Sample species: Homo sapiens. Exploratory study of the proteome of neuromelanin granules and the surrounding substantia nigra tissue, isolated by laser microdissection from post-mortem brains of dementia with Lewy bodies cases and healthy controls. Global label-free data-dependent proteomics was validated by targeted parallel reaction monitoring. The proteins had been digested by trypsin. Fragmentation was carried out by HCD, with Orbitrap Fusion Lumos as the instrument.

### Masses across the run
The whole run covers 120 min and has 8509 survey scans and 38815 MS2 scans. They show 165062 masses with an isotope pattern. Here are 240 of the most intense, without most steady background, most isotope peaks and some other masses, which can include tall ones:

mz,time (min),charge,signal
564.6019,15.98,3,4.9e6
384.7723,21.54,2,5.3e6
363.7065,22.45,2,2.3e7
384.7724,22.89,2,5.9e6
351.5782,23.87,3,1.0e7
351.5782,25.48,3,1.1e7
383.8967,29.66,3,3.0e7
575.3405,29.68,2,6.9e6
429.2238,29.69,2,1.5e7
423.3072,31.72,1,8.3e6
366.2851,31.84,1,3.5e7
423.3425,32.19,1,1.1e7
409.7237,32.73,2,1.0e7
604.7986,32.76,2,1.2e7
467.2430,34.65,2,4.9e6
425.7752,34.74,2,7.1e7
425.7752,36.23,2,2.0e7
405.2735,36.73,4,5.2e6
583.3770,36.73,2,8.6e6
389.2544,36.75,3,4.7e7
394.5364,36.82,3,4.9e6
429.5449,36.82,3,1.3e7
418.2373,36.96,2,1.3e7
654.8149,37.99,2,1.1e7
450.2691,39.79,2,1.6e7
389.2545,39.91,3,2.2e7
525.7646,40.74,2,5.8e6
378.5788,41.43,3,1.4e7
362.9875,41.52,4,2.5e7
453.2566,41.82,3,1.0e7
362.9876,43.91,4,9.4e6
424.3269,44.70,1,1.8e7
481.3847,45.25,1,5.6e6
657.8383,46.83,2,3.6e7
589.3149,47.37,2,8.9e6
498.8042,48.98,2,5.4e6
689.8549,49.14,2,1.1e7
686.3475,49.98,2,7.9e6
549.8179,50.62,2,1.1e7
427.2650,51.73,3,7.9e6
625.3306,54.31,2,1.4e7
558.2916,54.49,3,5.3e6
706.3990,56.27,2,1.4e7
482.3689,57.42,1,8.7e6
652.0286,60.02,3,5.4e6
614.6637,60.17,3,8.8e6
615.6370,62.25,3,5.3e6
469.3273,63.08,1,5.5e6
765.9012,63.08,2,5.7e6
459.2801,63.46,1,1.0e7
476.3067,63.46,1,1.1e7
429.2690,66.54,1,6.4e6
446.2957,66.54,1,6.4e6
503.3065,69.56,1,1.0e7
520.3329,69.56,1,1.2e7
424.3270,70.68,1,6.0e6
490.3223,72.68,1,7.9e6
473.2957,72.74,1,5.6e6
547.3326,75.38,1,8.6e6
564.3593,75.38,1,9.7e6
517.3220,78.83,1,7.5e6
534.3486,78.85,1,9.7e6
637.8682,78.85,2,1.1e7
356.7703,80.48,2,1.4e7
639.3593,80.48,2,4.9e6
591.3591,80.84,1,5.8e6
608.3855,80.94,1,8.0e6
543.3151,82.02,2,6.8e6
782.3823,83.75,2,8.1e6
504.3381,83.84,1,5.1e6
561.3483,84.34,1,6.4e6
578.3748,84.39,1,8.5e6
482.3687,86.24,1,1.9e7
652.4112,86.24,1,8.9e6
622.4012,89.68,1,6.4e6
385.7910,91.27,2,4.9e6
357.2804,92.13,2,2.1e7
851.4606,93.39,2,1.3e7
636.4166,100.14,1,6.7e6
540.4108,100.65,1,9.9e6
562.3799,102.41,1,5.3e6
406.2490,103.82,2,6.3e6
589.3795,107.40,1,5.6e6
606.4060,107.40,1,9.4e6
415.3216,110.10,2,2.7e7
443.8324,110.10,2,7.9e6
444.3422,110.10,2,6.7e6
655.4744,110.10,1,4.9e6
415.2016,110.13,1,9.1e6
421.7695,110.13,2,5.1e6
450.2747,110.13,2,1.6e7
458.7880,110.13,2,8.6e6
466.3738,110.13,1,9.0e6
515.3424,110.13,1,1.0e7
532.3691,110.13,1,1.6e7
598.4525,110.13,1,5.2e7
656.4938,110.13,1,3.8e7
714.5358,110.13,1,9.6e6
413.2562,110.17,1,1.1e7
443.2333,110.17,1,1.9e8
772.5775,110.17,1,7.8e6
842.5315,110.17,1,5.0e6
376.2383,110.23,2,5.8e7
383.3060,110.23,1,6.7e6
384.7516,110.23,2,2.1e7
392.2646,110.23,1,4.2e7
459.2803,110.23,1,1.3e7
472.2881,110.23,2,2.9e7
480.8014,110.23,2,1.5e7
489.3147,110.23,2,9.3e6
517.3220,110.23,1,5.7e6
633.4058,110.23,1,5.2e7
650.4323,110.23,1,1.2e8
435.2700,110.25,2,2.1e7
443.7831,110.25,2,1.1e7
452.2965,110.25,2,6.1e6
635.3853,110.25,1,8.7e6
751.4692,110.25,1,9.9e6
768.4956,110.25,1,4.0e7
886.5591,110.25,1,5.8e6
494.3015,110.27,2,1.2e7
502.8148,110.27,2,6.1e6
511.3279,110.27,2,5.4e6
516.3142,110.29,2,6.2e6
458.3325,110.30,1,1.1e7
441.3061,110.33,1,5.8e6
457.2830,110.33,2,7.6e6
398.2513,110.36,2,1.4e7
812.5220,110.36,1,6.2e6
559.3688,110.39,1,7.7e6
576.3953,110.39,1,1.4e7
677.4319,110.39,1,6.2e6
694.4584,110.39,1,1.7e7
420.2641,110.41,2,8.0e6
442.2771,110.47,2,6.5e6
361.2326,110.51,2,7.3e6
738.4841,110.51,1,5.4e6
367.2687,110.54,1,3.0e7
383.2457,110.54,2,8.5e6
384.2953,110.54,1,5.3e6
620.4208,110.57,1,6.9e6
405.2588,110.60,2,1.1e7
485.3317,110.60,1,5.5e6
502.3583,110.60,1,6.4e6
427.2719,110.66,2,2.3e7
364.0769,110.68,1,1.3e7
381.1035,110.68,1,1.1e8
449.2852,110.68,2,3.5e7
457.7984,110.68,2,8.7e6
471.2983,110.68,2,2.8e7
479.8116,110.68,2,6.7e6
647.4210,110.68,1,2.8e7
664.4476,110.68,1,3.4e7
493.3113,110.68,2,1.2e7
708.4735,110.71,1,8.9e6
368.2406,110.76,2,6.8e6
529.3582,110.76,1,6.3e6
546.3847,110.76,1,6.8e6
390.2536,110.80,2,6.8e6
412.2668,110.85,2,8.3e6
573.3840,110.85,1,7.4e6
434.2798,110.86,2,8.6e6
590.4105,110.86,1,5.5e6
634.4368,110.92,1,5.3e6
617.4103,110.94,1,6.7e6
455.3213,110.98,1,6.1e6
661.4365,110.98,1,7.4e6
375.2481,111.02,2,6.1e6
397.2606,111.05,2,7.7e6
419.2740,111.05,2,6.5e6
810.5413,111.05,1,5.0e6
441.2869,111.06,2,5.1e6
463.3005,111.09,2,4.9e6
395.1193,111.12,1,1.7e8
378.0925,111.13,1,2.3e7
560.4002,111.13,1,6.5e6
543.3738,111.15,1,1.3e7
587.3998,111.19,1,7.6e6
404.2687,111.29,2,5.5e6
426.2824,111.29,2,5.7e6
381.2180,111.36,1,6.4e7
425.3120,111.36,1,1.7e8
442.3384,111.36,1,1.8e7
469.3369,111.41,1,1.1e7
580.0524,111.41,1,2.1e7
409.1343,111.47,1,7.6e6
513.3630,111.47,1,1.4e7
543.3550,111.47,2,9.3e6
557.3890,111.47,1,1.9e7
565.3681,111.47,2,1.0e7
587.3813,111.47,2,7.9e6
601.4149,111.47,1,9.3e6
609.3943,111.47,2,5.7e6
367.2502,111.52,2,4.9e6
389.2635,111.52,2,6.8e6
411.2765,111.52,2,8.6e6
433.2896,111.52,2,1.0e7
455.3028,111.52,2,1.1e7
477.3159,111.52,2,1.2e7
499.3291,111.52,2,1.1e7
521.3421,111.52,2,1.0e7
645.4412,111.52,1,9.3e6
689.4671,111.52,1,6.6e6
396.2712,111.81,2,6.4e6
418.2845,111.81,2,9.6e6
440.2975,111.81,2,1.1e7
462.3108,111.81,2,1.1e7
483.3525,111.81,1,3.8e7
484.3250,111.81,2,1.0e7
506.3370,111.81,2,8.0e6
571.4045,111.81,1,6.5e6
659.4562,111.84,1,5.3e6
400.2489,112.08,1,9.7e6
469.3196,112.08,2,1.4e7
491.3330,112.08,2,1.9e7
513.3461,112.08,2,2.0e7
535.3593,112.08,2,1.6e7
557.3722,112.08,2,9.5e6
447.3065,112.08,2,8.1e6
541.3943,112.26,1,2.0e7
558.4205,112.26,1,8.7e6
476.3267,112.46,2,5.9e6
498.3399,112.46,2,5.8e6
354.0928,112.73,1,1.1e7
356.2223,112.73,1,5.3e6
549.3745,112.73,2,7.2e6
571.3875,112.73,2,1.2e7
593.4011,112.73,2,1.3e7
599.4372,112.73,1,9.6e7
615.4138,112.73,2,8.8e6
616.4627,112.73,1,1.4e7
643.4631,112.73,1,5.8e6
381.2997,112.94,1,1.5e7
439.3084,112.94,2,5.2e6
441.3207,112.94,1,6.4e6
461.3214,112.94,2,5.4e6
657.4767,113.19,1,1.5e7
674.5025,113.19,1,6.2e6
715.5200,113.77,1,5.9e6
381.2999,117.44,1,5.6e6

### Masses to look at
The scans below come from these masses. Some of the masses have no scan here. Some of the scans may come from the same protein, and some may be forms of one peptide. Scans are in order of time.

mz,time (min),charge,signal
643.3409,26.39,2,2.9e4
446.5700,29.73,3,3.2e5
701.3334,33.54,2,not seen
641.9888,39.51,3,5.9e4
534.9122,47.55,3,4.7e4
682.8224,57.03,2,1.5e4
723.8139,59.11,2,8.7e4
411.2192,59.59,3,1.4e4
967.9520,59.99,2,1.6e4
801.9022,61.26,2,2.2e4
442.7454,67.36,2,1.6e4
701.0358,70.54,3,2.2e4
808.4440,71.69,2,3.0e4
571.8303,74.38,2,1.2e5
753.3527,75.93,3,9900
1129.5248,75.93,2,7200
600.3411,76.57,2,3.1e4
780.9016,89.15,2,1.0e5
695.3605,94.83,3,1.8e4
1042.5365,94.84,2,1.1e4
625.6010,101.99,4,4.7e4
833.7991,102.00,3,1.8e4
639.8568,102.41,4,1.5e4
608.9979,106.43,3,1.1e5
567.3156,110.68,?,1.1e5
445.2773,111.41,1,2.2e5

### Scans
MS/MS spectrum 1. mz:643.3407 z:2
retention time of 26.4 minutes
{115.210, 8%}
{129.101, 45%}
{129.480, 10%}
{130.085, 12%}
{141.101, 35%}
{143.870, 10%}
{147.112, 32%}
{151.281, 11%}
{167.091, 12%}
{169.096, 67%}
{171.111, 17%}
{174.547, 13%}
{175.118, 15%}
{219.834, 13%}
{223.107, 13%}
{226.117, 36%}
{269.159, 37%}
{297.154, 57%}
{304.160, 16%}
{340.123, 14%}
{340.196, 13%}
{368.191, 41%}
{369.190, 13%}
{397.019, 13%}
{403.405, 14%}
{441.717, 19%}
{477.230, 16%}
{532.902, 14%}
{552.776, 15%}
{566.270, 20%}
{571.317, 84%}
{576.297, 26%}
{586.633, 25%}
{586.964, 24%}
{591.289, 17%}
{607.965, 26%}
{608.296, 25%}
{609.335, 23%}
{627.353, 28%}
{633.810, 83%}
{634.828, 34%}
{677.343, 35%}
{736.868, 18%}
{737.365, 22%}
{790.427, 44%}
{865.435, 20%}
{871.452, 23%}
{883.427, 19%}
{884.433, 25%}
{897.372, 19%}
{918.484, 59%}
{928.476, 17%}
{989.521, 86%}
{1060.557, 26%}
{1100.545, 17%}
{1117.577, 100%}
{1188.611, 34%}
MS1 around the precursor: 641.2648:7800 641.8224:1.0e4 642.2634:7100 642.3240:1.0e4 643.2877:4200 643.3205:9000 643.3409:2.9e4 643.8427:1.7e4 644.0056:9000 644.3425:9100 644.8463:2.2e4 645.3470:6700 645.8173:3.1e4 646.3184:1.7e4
Top candidate: PAGAAQLTVNSEK [99%]
Protein: AP-3 complex subunit beta-2 (AP3B2, Q13367)
Identified fragments:
* 129.101 = y1-H2O
* 130.085 = y1-NH3
* 141.101 = a2
* 147.112 = y1
* 169.096 = b2
* 226.117 = b3
* 269.159 = a4
* 297.154 = b4
* 340.196 = a5
* 368.191 = b5
* 477.230 = y4
* 576.297 = y5
* 609.335 = b7
* 634.828 = precursor-NH3²⁺
* 677.343 = y6
* 790.427 = y7
* 918.484 = y8
* 989.521 = y9
* 1060.557 = y10
* 1100.545 = y11-NH3
* 1117.577 = y11
* 1188.611 = y12

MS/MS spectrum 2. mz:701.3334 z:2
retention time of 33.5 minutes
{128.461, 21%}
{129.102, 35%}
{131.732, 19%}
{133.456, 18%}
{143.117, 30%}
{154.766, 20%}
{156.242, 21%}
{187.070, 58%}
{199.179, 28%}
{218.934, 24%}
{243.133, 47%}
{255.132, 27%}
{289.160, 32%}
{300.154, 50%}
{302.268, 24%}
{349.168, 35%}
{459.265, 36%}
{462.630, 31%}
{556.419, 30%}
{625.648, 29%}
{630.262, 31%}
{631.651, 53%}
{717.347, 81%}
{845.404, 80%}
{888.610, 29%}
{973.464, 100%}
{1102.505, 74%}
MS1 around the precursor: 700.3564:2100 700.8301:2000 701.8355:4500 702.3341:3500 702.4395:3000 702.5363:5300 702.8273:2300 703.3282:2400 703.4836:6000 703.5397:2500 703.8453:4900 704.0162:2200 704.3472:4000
Top candidate: DALEQQEEGINR [99%]
Protein: PRA1 family protein 3 (ARL6IP5, O75915)
Identified fragments:
* 187.070 = b2
* 243.133 = internal LE
* 289.160 = y2
* 300.154 = b3
* 459.265 = y4
* 717.347 = y6
* 845.404 = y7
* 973.464 = y8
* 1102.505 = y9

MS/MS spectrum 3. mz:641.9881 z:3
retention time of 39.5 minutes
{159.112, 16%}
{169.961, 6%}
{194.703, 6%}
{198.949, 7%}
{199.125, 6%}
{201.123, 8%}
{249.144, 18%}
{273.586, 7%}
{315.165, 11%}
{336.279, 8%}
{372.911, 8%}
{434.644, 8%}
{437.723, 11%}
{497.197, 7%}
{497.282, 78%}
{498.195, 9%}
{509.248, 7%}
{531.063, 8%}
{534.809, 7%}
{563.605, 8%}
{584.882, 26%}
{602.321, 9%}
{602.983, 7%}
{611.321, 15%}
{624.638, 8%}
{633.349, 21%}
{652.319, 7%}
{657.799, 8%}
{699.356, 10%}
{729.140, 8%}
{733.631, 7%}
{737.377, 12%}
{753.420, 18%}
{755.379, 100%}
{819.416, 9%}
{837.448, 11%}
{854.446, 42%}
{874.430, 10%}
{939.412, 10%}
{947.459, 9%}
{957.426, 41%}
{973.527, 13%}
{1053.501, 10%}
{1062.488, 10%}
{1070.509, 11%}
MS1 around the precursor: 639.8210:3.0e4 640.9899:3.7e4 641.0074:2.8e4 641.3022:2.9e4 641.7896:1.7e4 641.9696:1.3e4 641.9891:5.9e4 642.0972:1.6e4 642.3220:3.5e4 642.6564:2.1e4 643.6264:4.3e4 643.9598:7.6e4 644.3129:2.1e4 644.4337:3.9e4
Top candidate: SVQQQEQELVGSNPPQR [90%]
Protein: a variant or close relative of A-type potassium channel modulatory protein DPP6 (DPP6, P42658)
Identified fragments:
* 159.112 = a2
* 249.144 = y4²⁺
* 315.165 = b3
* 497.282 = y4
* 611.321 = y5
* 755.379 = y7
* 854.446 = y8
* 939.412 = b8-H2O
* 957.426 = b8
* 1070.509 = b9

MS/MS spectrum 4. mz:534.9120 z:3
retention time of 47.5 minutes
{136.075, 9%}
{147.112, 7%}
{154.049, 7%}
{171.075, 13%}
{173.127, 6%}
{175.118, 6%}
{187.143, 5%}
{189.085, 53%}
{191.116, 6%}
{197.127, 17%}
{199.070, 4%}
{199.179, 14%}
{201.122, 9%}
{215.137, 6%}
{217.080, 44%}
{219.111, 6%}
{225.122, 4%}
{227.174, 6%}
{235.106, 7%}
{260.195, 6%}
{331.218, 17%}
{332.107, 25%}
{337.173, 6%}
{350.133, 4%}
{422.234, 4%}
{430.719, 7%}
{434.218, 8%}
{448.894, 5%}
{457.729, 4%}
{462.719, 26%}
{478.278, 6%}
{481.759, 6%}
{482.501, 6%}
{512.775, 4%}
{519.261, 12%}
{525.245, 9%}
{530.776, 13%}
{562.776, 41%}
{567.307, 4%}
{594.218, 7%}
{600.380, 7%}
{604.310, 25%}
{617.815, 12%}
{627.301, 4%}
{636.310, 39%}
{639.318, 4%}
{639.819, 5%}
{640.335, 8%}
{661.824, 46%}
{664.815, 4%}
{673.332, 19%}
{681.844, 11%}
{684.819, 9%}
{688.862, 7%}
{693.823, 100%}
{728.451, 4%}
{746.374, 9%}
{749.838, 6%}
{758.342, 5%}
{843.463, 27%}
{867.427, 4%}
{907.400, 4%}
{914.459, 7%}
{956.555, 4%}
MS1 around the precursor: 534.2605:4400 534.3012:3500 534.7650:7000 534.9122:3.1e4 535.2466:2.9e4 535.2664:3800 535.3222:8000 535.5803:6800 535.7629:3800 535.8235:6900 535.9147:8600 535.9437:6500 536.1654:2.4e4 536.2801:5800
Top candidate: SEDFSLPAYM[+15.9949]DRR [99%]
Protein: Cytochrome c oxidase subunit 4 isoform 1, mitochondrial (COX4I1, P13073)
Identified fragments:
* 136.075 = imm Y
* 173.127 = internal SL-CO
* 175.118 = y1
* 189.085 = a2
* 199.070 = b2-H2O
* 201.122 = internal SL
* 217.080 = b2
* 235.106 = internal FS
* 331.218 = y2
* 332.107 = b3
* 350.133 = internal DFS
* 430.719 = y7-CH4SO²⁺
* 462.719 = y7²⁺
* 519.261 = y8²⁺
* 530.776 = y9-CH4SO²⁺
* 562.776 = y9²⁺
* 594.218 = internal PAYM[+15.9949]D
* 604.310 = y10-CH4SO²⁺
* 627.301 = y10-H2O²⁺
* 636.310 = y10²⁺
* 661.824 = y11-CH4SO²⁺
* 684.819 = y11-H2O²⁺
* 693.823 = y11²⁺
* 758.342 = y12²⁺
* 907.400 = y7-NH3

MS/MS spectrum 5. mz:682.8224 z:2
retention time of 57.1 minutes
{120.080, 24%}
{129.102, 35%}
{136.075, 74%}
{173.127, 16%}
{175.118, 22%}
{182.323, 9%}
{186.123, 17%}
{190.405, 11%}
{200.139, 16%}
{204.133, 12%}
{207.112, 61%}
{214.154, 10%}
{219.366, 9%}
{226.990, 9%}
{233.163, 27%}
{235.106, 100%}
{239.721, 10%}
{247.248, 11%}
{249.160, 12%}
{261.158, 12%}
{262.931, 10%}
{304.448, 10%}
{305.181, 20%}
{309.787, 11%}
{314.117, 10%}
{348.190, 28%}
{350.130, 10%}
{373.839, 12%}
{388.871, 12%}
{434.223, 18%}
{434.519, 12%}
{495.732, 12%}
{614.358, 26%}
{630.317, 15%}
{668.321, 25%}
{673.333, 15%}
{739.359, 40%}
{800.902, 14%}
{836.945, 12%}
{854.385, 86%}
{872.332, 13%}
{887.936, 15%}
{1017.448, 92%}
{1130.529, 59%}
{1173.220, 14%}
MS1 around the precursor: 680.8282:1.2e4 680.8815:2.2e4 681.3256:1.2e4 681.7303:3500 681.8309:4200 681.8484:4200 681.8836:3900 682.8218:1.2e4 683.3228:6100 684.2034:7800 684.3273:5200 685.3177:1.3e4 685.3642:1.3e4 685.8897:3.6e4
Top candidate: no peptide assigned

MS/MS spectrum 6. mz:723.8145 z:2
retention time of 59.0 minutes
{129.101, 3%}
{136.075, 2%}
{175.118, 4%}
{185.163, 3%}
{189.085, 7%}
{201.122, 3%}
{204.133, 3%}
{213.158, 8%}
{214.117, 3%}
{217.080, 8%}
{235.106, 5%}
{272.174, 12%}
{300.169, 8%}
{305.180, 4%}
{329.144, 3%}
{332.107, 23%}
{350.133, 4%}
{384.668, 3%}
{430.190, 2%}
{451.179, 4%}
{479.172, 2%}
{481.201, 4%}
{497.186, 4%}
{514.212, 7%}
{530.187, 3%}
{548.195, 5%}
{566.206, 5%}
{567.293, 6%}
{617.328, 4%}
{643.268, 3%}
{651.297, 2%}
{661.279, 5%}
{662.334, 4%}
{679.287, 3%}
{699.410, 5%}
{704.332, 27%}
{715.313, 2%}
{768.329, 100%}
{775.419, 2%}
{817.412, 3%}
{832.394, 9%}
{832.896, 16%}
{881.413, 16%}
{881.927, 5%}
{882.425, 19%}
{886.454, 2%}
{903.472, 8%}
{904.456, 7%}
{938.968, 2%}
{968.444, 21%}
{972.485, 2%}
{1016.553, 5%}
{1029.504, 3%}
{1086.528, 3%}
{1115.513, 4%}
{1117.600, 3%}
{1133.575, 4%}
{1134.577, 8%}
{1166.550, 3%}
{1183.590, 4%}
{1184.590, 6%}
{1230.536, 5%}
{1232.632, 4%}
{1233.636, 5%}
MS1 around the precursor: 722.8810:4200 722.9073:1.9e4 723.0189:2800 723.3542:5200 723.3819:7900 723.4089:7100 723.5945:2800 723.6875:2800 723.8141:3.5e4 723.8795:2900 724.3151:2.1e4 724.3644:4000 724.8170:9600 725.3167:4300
Relative to scan 4, this peptide measures about 156.10 Da lighter. Recurring here: scan 4's b2, b3 and y1. Shifted by that mass, divided by the ion's charge: scan 4's y7²⁺ to 384.668 (y6²⁺ here).
Top candidate: SEDFSLPAYM[+15.9949]DR [99%]
Protein: Cytochrome c oxidase subunit 4 isoform 1, mitochondrial (COX4I1, P13073)
Identified fragments:
* 136.075 = imm Y
* 175.118 = y1
* 189.085 = a2
* 201.122 = internal SL
* 217.080 = b2
* 235.106 = internal FS
* 332.107 = b3
* 350.133 = internal DFS
* 384.668 = y6²⁺
* 451.179 = a4
* 479.172 = b4
* 548.195 = b5-H2O
* 566.206 = b5
* 651.297 = a6
* 661.279 = b6-H2O
* 679.287 = b6
* 704.332 = y6-CH4SO
* 768.329 = y6
* 817.412 = y7-CH4SO
* 881.413 = y7
* 968.444 = y8
* 1115.513 = y9
* 1230.536 = y10
Probably co-isolated: VNDTIQIDLETGK, 2+, precursor 723.38. Ions: y2 204.133, b2 214.117, y3 305.180, b3 329.144, b4 430.190, y6 662.334, y7 775.419, y8 903.472, y9 1016.553, y10 1117.600, y11 1232.632

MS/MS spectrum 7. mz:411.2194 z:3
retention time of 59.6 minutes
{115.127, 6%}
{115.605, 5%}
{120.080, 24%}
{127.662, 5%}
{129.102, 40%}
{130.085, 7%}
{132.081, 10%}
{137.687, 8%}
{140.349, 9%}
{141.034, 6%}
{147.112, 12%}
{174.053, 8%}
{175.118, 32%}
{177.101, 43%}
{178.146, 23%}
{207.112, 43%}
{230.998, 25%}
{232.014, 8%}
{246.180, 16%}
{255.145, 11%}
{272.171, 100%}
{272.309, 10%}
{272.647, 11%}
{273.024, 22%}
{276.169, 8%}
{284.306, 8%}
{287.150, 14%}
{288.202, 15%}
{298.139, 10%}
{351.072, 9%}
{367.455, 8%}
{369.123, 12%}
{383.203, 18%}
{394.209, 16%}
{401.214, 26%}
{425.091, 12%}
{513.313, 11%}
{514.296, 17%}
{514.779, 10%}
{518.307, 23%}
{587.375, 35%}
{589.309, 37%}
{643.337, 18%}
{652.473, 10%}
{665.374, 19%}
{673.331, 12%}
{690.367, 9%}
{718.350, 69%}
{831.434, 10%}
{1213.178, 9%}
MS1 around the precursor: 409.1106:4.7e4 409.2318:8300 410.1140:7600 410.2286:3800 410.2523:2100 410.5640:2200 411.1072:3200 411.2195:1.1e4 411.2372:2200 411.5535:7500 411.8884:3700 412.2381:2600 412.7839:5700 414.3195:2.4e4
Top candidate: FRID[+57.0215]ELEPR [45%]; or [+57.0215]-FRIDELEPR [10%]; or anything else [45%]
Protein: Neutral alpha-glucosidase AB (GANAB, Q14697), if the peptide is right
Identified fragments, taking the likeliest candidate:
* 120.080 = imm F
* 175.118 = y1
* 255.145 = y2-NH3
* 272.171 = y2
* 287.150 = b2-NH3
* 383.203 = y3-H2O
* 401.214 = y3
* 514.296 = y4
* 589.309 = b4
* 643.337 = y5
* 718.350 = b5
* 831.434 = b6

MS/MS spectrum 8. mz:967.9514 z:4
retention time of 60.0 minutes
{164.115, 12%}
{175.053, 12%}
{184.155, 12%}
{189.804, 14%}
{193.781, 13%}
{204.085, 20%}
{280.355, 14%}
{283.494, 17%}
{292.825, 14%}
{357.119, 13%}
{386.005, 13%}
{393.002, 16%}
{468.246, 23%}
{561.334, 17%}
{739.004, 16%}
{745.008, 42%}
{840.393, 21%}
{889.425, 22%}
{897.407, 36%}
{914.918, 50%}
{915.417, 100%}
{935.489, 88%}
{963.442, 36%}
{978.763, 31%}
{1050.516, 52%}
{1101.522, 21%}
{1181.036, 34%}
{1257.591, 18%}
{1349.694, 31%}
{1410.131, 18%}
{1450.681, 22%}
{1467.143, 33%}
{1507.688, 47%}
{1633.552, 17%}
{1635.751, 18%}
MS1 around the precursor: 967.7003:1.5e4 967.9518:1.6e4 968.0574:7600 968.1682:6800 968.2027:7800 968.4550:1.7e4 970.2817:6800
Top candidate: unassigned

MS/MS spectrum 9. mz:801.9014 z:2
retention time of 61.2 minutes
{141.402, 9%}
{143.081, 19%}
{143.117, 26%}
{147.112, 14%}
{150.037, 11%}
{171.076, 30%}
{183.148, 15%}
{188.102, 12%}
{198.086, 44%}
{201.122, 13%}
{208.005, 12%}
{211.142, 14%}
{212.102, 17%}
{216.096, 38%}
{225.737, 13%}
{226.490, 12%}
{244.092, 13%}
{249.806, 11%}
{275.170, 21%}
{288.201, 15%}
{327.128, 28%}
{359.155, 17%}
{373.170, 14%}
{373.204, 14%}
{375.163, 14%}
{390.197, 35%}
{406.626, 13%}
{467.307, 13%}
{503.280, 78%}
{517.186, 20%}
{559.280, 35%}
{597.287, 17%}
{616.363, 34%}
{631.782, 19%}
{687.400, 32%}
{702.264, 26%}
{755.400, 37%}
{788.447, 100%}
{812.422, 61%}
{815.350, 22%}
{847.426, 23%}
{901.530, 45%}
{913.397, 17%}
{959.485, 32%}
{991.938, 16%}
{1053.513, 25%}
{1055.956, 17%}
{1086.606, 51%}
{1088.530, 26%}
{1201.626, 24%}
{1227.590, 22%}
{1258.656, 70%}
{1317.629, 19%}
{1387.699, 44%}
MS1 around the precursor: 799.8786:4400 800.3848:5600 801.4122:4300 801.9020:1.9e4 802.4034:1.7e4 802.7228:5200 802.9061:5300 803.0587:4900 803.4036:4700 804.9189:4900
Top candidate: [+57.0215]-GTEGDGQITAILDQK [70%]; or anything else [30%]
Protein: Protein RUFY3 (RUFY3, Q7L099), if the peptide is right
Identified fragments:
* 147.112 = y1
* 188.102 = a2
* 198.086 = b2-H2O
* 216.096 = b2
* 244.092 = internal DQ
* 275.170 = y2
* 327.128 = b3-H2O
* 373.170 = y3-NH3
* 390.197 = y3
* 503.280 = y4
* 517.186 = b5
* 616.363 = y5
* 687.400 = y6
* 702.264 = b7
* 788.447 = y7
* 815.350 = b8
* 901.530 = y8
* 1086.606 = y10
* 1201.626 = y11
* 1258.656 = y12
* 1387.699 = y13

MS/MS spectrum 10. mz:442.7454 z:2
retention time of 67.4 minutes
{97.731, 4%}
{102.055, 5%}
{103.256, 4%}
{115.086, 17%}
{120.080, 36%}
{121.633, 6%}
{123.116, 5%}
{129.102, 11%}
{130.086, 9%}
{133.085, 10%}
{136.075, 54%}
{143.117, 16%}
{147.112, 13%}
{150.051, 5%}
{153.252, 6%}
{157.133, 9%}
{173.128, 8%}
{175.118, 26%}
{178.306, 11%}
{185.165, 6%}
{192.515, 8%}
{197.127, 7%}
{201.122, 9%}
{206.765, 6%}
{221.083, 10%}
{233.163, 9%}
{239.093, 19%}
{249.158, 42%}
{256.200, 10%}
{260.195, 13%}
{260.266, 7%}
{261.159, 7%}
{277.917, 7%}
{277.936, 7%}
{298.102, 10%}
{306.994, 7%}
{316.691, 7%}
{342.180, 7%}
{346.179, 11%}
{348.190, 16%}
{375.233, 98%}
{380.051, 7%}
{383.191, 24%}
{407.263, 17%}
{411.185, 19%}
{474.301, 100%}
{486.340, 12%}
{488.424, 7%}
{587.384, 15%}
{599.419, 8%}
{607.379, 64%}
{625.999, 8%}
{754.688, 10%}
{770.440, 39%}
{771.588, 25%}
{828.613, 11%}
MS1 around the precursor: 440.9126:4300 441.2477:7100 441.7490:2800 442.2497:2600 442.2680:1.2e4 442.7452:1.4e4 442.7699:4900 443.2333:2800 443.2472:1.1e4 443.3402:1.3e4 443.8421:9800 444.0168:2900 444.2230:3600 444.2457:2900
Top candidate: [-17.0265]-QDALVSLR [95%]
Protein: Protein RUFY3 (RUFY3, Q7L099)
Identified fragments:
* 175.118 = y1
* 298.102 = b3
* 375.233 = y3
* 383.191 = a4
* 411.185 = b4
* 474.301 = y4
* 587.384 = y5

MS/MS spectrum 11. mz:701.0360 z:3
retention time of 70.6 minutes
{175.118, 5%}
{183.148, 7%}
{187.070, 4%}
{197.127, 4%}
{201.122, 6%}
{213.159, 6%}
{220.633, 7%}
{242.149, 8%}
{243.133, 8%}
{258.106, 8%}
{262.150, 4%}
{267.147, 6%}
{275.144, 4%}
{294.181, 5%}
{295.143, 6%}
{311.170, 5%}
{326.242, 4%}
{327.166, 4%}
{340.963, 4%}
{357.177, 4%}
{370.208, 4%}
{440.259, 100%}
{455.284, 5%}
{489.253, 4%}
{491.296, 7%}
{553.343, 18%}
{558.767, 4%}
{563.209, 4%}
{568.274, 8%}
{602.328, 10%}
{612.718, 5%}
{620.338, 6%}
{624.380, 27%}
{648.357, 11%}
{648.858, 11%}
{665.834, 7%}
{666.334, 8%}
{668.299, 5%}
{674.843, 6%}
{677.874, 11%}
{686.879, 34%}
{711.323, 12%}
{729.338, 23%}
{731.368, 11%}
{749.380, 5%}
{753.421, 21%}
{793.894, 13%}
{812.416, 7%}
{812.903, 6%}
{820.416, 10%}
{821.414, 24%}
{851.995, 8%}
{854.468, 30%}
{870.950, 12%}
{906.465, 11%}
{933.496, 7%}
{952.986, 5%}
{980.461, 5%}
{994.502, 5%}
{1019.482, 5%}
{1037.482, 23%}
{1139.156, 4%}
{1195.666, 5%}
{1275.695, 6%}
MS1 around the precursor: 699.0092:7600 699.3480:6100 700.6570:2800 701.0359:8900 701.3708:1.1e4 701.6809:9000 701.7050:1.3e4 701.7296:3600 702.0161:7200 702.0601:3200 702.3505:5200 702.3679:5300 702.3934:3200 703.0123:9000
Top candidate: QLQEETPPGGPLTEALPPAR [98%]
Protein: NADH dehydrogenase [ubiquinone] 1 beta subcomplex subunit 9 (NDUFB9, Q9Y6M9)
Identified fragments:
* 175.118 = y1
* 220.633 = y4²⁺
* 242.149 = b2
* 258.106 = internal QE
* 370.208 = b3
* 440.259 = y4
* 553.343 = y5
* 624.380 = y6
* 677.874 = y14-H2O²⁺
* 686.879 = y14²⁺
* 711.323 = b6-H2O
* 729.338 = b6
* 753.421 = y7
* 854.468 = y8
* 980.461 = b9
* 1019.482 = b10-H2O
* 1037.482 = b10
* 1275.695 = y13

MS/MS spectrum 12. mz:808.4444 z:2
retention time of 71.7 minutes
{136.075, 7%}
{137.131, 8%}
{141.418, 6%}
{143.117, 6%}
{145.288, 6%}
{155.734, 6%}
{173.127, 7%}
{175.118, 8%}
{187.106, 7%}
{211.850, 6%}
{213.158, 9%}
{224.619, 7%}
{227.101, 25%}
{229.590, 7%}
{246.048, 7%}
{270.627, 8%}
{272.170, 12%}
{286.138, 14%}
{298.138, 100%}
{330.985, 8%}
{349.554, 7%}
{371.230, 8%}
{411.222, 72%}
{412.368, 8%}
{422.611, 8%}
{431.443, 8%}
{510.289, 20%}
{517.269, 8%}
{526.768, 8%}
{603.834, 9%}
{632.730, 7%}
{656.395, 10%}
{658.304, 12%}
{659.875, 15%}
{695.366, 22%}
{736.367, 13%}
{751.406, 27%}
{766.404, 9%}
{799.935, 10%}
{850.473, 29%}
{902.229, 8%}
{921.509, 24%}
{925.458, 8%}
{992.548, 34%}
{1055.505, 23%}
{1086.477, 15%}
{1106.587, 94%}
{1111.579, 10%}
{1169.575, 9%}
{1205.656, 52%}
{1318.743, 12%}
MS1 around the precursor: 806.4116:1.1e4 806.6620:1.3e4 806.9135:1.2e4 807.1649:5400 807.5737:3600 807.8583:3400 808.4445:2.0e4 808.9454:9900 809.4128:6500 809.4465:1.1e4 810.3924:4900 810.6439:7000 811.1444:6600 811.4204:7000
Top candidate: [+27.9949]-TPALVNAAVTYSKPR [85%]; or anything else [15%]
Protein: ATP synthase F(0) complex subunit g, mitochondrial (ATP5MG, O75964)
Identified fragments:
* 136.075 = imm Y
* 175.118 = y1
* 213.158 = internal LV
* 227.101 = b2
* 272.170 = y2
* 298.138 = b3
* 411.222 = b4
* 510.289 = b5
* 659.875 = y12²⁺
* 695.366 = b7
* 751.406 = y6
* 766.404 = b8
* 850.473 = y7
* 921.509 = y8
* 992.548 = y9
* 1106.587 = y10
* 1111.579 = b11-H2O
* 1205.656 = y11
* 1318.743 = y12

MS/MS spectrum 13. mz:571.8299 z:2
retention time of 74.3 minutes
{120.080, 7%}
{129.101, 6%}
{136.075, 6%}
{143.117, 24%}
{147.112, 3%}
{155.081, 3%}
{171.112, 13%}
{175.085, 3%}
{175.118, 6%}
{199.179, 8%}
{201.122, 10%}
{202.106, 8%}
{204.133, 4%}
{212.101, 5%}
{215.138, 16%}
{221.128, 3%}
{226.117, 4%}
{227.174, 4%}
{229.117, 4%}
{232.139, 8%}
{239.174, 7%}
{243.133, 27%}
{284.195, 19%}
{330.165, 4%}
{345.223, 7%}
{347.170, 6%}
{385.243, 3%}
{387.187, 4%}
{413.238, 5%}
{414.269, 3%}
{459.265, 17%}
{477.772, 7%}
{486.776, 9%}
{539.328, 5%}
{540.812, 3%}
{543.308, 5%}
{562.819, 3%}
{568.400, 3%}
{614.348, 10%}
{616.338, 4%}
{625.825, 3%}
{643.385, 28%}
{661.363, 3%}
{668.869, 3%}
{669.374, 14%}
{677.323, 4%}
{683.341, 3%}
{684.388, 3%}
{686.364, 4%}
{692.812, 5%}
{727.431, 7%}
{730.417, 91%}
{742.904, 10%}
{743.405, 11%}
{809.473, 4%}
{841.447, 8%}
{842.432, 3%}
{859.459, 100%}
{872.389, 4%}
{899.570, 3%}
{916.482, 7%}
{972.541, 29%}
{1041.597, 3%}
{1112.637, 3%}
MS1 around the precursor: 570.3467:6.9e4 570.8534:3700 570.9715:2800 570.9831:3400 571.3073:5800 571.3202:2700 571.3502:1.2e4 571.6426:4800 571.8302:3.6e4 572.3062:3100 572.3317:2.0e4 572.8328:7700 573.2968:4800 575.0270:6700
Top candidate: GLIESALNLGR [99%]
Protein: Protein RUFY3 (RUFY3, Q7L099)
Identified fragments:
* 143.117 = a2
* 171.112 = b2
* 175.118 = y1
* 199.179 = internal LI-CO
* 215.138 = internal IE-CO
* 227.174 = internal LI
* 232.139 = y2
* 243.133 = internal IE
* 284.195 = b3
* 330.165 = internal IES
* 345.223 = y3
* 385.243 = a4
* 413.238 = b4
* 459.265 = y4
* 477.772 = y9-H2O²⁺
* 486.776 = y9²⁺
* 562.819 = precursor-H2O²⁺
* 643.385 = y6
* 684.388 = b7
* 730.417 = y7
* 841.447 = y8-H2O
* 842.432 = y8-NH3
* 859.459 = y8
* 972.541 = y9

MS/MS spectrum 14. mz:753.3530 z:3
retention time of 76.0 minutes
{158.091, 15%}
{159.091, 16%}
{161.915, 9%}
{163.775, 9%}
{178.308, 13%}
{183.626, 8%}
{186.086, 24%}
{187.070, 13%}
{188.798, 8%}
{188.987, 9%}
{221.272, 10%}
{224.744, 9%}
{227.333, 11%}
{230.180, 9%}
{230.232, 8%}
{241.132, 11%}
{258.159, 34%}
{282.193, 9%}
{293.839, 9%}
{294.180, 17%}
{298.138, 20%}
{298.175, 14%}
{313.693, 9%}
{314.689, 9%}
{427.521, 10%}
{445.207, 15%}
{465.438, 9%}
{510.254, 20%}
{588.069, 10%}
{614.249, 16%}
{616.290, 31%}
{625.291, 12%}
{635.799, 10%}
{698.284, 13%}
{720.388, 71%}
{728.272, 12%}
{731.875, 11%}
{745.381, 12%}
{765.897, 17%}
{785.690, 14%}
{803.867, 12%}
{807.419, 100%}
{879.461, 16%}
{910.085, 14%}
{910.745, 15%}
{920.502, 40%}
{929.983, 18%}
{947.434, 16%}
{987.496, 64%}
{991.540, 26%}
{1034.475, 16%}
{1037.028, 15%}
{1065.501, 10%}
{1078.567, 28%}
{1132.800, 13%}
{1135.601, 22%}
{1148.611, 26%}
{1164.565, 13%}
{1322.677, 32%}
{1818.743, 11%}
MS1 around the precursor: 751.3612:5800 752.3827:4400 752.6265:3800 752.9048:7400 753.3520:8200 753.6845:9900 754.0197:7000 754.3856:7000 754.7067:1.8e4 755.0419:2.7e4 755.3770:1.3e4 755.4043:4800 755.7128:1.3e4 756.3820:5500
Top candidate: GENQGQTFTC[+57.0215]GSALSPITDFK [99%]
Protein: A-type potassium channel modulatory protein DPP6 (DPP6, P42658)
Identified fragments:
* 187.070 = b2
* 294.180 = y2
* 298.175 = internal LSP
* 510.254 = y4
* 614.249 = b6
* 720.388 = y6
* 807.419 = y7
* 920.502 = y8
* 991.540 = y9
* 1078.567 = y10
* 1135.601 = y11

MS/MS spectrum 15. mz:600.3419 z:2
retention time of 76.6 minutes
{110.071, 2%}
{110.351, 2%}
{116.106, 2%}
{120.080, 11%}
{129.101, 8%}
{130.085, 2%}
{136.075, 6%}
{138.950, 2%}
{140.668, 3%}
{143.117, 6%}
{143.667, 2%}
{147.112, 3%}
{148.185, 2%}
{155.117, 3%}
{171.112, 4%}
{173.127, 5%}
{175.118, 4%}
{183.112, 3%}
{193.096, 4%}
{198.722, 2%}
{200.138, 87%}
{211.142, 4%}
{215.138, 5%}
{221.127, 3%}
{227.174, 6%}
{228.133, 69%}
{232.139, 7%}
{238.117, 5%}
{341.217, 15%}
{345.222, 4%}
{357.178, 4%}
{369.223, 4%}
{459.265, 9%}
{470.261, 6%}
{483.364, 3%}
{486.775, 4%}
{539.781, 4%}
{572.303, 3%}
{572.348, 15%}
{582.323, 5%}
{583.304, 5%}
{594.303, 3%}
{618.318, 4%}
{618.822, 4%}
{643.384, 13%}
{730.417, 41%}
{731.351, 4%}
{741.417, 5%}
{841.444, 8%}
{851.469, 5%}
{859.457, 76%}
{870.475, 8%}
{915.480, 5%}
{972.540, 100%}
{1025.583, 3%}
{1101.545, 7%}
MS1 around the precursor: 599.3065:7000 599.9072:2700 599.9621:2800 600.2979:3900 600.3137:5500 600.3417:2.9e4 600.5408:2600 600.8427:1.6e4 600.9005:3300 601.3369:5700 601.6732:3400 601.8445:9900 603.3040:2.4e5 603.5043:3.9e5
Against scan 13, this peptide measures about 57.02 Da heavier. The peaks in common include scan 13's y2, y3, y4, y6, y7, y8, y9 and y9²⁺. Shifted by that mass: scan 13's b2 to 228.133, b3 to 341.217, b4 to 470.261, b7 to 741.417.
Top candidate: [+57.0215]-GLIESALNLGR [65%]; or anything else [35%]
Protein: Protein RUFY3 (RUFY3, Q7L099), if the peptide is right
Identified fragments:
* 143.117 = internal LG-CO
* 171.112 = internal LG
* 175.118 = y1
* 200.138 = a2
* 227.174 = internal LI
* 228.133 = b2
* 232.139 = y2
* 341.217 = b3
* 345.222 = y3
* 459.265 = y4
* 470.261 = b4
* 486.775 = y9²⁺
* 572.348 = y5
* 643.384 = y6
* 730.417 = y7
* 741.417 = b7
* 841.444 = y8-H2O
* 859.457 = y8
* 972.540 = y9

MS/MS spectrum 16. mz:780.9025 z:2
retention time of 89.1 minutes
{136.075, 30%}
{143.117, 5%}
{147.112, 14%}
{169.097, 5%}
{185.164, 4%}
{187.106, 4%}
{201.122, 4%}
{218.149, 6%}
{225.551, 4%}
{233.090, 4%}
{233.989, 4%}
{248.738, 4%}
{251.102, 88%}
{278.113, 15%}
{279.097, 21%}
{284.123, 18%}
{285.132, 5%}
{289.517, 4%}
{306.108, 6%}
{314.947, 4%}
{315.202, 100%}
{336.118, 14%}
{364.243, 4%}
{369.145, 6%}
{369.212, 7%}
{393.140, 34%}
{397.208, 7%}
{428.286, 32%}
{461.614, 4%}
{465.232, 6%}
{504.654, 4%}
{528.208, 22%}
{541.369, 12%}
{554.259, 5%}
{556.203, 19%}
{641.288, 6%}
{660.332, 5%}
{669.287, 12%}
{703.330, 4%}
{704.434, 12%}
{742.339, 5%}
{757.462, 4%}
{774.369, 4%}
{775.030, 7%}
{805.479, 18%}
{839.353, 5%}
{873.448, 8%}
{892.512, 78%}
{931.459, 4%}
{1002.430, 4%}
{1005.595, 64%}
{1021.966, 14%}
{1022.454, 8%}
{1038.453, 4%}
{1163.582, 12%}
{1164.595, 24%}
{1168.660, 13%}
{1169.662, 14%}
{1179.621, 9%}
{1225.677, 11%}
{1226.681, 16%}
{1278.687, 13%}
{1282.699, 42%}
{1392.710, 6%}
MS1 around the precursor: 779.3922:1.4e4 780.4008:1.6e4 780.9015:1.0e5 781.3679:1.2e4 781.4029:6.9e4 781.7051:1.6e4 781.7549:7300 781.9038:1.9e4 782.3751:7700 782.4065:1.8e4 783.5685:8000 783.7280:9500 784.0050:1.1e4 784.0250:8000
Top candidate: DYGGYLSTYILPAK [99%]
Protein: A-type potassium channel modulatory protein DPP6 (DPP6, P42658)
Identified fragments:
* 136.075 = imm Y
* 147.112 = y1
* 169.097 = internal PA
* 201.122 = y2-NH3
* 218.149 = y2
* 251.102 = a2
* 278.113 = internal YGG
* 279.097 = b2
* 315.202 = y3
* 336.118 = b3
* 393.140 = b4
* 428.286 = y4
* 465.232 = internal YLST
* 528.208 = a5
* 541.369 = y5
* 556.203 = b5
* 641.288 = a6
* 669.287 = b6
* 704.434 = y6
* 805.479 = y7
* 839.353 = b8-H2O
* 892.512 = y8
* 1005.595 = y9
* 1168.660 = y10
* 1169.662 = y10 M+1
* 1225.677 = y11
* 1226.681 = y11 M+1
* 1282.699 = y12

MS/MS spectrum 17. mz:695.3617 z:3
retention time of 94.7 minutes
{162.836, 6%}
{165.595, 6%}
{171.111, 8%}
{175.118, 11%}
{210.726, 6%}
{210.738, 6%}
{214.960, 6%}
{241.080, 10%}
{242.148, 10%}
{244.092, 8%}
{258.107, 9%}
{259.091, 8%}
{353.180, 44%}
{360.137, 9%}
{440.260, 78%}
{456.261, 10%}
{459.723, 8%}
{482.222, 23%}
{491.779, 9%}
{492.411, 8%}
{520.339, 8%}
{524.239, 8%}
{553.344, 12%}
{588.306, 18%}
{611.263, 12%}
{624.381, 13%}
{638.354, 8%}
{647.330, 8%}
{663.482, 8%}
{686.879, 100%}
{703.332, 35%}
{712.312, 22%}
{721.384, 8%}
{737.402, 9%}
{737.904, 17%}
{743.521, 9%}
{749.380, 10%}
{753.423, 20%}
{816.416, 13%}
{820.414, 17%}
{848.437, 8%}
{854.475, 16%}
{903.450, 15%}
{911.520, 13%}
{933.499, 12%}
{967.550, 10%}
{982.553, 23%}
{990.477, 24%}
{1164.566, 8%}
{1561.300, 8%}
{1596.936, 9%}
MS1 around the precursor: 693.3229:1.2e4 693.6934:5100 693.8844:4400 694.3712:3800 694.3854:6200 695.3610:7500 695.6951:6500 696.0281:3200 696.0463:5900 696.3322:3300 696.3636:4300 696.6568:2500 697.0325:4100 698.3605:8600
Compared with scan 11, the neutral mass is about 17.02 Da lighter. The peaks in common include that scan's y1, y4, y5, y6, y7, y8 and y14²⁺. Shifted by that mass: scan 11's b3 to 353.180, b6 to 712.312.
Top candidate: [-17.0265]-QLQEETPPGGPLTEALPPAR [99%]
Protein: NADH dehydrogenase [ubiquinone] 1 beta subcomplex subunit 9 (NDUFB9, Q9Y6M9)
Identified fragments:
* 175.118 = y1
* 241.080 = internal EE-H2O
* 242.148 = internal LQ
* 258.107 = internal QE
* 259.091 = internal EE
* 353.180 = b3
* 360.137 = internal EET
* 440.260 = y4
* 482.222 = b4
* 553.344 = y5
* 611.263 = b5
* 624.381 = y6
* 638.354 = y13²⁺
* 686.879 = y14²⁺
* 712.312 = b6
* 737.402 = y15²⁺
* 753.423 = y7
* 854.475 = y8
* 967.550 = y9

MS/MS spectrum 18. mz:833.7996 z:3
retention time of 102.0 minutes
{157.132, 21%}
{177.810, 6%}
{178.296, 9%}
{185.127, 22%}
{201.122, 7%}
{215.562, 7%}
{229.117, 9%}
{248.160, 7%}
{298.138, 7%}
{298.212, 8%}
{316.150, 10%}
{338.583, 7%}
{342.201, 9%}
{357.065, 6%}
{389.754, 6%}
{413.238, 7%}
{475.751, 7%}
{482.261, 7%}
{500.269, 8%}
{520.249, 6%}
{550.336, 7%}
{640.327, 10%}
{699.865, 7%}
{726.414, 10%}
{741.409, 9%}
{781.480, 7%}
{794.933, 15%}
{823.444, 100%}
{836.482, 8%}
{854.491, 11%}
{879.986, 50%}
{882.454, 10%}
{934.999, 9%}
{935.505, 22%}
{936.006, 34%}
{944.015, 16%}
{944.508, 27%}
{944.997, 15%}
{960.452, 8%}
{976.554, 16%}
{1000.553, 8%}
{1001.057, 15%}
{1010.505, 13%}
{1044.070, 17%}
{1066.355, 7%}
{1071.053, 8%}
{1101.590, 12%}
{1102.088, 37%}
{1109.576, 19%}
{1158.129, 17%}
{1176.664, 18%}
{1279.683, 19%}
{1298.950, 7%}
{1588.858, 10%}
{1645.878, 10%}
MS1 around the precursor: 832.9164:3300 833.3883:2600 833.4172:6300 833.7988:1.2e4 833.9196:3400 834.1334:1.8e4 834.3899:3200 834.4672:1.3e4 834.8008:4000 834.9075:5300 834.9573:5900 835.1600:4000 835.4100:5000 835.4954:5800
Top candidate: ALLDSLQLGPDSLTVHLIHEVTK [99%]
Protein: Neutral alpha-glucosidase AB (GANAB, Q14697)
Identified fragments:
* 157.132 = a2
* 185.127 = b2
* 201.122 = internal SL
* 229.117 = internal LD
* 248.160 = y2
* 298.138 = internal LDS-H2O
* 298.212 = b3
* 316.150 = internal LDS
* 342.201 = internal LLD
* 413.238 = b4
* 482.261 = b5-H2O
* 500.269 = b5
* 726.414 = y6
* 741.409 = b7
* 794.933 = y14²⁺
* 823.444 = y15²⁺
* 836.482 = b8-H2O
* 854.491 = b8
* 879.986 = y16²⁺
* 934.999 = y17-H2O²⁺
* 935.505 = b18-NH3²⁺
* 936.006 = b18-NH3²⁺ M+1
* 944.015 = b18²⁺
* 944.508 = b18²⁺ M+1
* 976.554 = y8
* 1000.553 = y18²⁺
* 1001.057 = y18²⁺ M+1
* 1044.070 = y19²⁺
* 1101.590 = y20²⁺
* 1158.129 = y21²⁺
* 1176.664 = y10
* 1588.858 = y14
* 1645.878 = y15
Probably co-isolated: LGFAGLVQEISFGTTK, 2+, precursor 834.45. Ions: y6 640.327, y8 882.454, y9 1010.505, y10 1109.576, y12 1279.683

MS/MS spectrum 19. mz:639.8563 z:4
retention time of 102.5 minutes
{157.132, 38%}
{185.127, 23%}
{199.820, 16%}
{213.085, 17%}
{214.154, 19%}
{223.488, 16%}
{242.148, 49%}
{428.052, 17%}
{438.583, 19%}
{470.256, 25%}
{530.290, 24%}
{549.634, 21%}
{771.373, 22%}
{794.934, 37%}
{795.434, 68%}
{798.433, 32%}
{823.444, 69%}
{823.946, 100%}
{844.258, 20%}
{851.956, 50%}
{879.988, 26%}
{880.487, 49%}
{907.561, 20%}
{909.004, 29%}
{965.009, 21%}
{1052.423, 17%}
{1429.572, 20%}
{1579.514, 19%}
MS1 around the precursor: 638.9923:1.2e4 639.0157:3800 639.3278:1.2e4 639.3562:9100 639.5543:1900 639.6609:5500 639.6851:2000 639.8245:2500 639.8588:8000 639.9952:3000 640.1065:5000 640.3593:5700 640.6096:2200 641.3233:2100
Top candidate: [+57.0215]-ALLDSLQLGPDSLTVHLIHEVTK [30%]; or anything else [70%]
Protein: Neutral alpha-glucosidase AB (GANAB, Q14697), if the peptide is right
Identified fragments:
* 214.154 = a2
* 242.148 = b2
* 470.256 = b4
* 530.290 = y14³⁺
* 794.934 = y14²⁺
* 795.434 = y14²⁺ M+1
* 798.433 = b7
* 823.444 = y15²⁺
* 823.946 = y15²⁺ M+1
* 879.988 = y16²⁺
* 880.487 = y16²⁺ M+1

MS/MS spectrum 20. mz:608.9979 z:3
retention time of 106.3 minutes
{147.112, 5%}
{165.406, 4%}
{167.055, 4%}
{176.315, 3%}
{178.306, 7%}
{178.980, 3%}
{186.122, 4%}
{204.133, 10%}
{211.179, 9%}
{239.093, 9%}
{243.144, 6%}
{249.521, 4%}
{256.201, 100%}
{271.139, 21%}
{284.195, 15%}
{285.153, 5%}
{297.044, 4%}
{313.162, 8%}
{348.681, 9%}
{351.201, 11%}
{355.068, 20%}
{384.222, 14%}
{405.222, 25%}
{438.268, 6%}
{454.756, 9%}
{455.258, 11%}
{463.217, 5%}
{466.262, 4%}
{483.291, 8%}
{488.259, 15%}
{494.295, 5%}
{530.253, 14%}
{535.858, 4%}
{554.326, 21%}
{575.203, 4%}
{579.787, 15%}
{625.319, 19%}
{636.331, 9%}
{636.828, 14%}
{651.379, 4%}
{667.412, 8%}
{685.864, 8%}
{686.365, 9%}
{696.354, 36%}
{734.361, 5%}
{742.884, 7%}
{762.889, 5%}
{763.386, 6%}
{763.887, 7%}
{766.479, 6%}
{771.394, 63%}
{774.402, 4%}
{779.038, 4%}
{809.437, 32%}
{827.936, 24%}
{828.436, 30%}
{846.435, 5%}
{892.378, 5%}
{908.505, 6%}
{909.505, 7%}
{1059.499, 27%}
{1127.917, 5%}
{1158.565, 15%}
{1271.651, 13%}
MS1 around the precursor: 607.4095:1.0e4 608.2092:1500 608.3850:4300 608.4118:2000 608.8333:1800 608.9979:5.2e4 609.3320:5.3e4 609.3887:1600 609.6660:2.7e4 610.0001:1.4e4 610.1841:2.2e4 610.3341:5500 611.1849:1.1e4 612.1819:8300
Top candidate: unassigned

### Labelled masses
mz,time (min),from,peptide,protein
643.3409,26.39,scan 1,PAGAAQLTVNSEK,AP3B2
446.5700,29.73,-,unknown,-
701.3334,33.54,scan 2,DALEQQEEGINR,ARL6IP5
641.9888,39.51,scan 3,SVQQQEQELVGSNPPQR,a variant or close relative of DPP6
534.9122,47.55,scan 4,SEDFSLPAYM[+15.9949]DRR,COX4I1
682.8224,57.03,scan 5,unknown,-
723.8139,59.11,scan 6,SEDFSLPAYM[+15.9949]DR,COX4I1
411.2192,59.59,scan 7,FRID[+57.0215]ELEPR (only a guess),"GANAB, if the peptide is right"
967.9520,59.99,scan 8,unknown,-
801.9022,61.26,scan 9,[+57.0215]-GTEGDGQITAILDQK (uncertain),"RUFY3, if the peptide is right"
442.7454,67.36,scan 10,[-17.0265]-QDALVSLR,RUFY3
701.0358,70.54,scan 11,QLQEETPPGGPLTEALPPAR,NDUFB9
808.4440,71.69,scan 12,[+27.9949]-TPALVNAAVTYSKPR,ATP5MG
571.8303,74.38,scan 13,GLIESALNLGR,RUFY3
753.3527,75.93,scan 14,GENQGQTFTC[+57.0215]GSALSPITDFK,DPP6
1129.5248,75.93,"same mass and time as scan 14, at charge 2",GENQGQTFTC[+57.0215]GSALSPITDFK,DPP6
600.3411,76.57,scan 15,[+57.0215]-GLIESALNLGR (uncertain),"RUFY3, if the peptide is right"
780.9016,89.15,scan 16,DYGGYLSTYILPAK,DPP6
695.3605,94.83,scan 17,[-17.0265]-QLQEETPPGGPLTEALPPAR,NDUFB9
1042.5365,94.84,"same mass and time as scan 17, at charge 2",[-17.0265]-QLQEETPPGGPLTEALPPAR,NDUFB9
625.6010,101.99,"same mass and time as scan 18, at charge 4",ALLDSLQLGPDSLTVHLIHEVTK,GANAB
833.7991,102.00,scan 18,ALLDSLQLGPDSLTVHLIHEVTK,GANAB
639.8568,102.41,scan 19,[+57.0215]-ALLDSLQLGPDSLTVHLIHEVTK (only a guess),"GANAB, if the peptide is right"
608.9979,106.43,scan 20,unknown,-
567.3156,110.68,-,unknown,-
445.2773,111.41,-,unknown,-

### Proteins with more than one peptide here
- Scans 3, 14 and 16: 3 peptides of A-type potassium channel modulatory protein DPP6 (DPP6, P42658) or of its close relatives.
- Scans 4 and 6: 2 peptides of Cytochrome c oxidase subunit 4 isoform 1, mitochondrial (COX4I1, P13073). These scans cover residues 30-42 of its 169 residues.
- Scans 10 and 13: 2 peptides of Protein RUFY3 (RUFY3, Q7L099). These scans cover residues 82-92 and 388-395 of its 469 residues. Scans 9 and 15 may belong here too.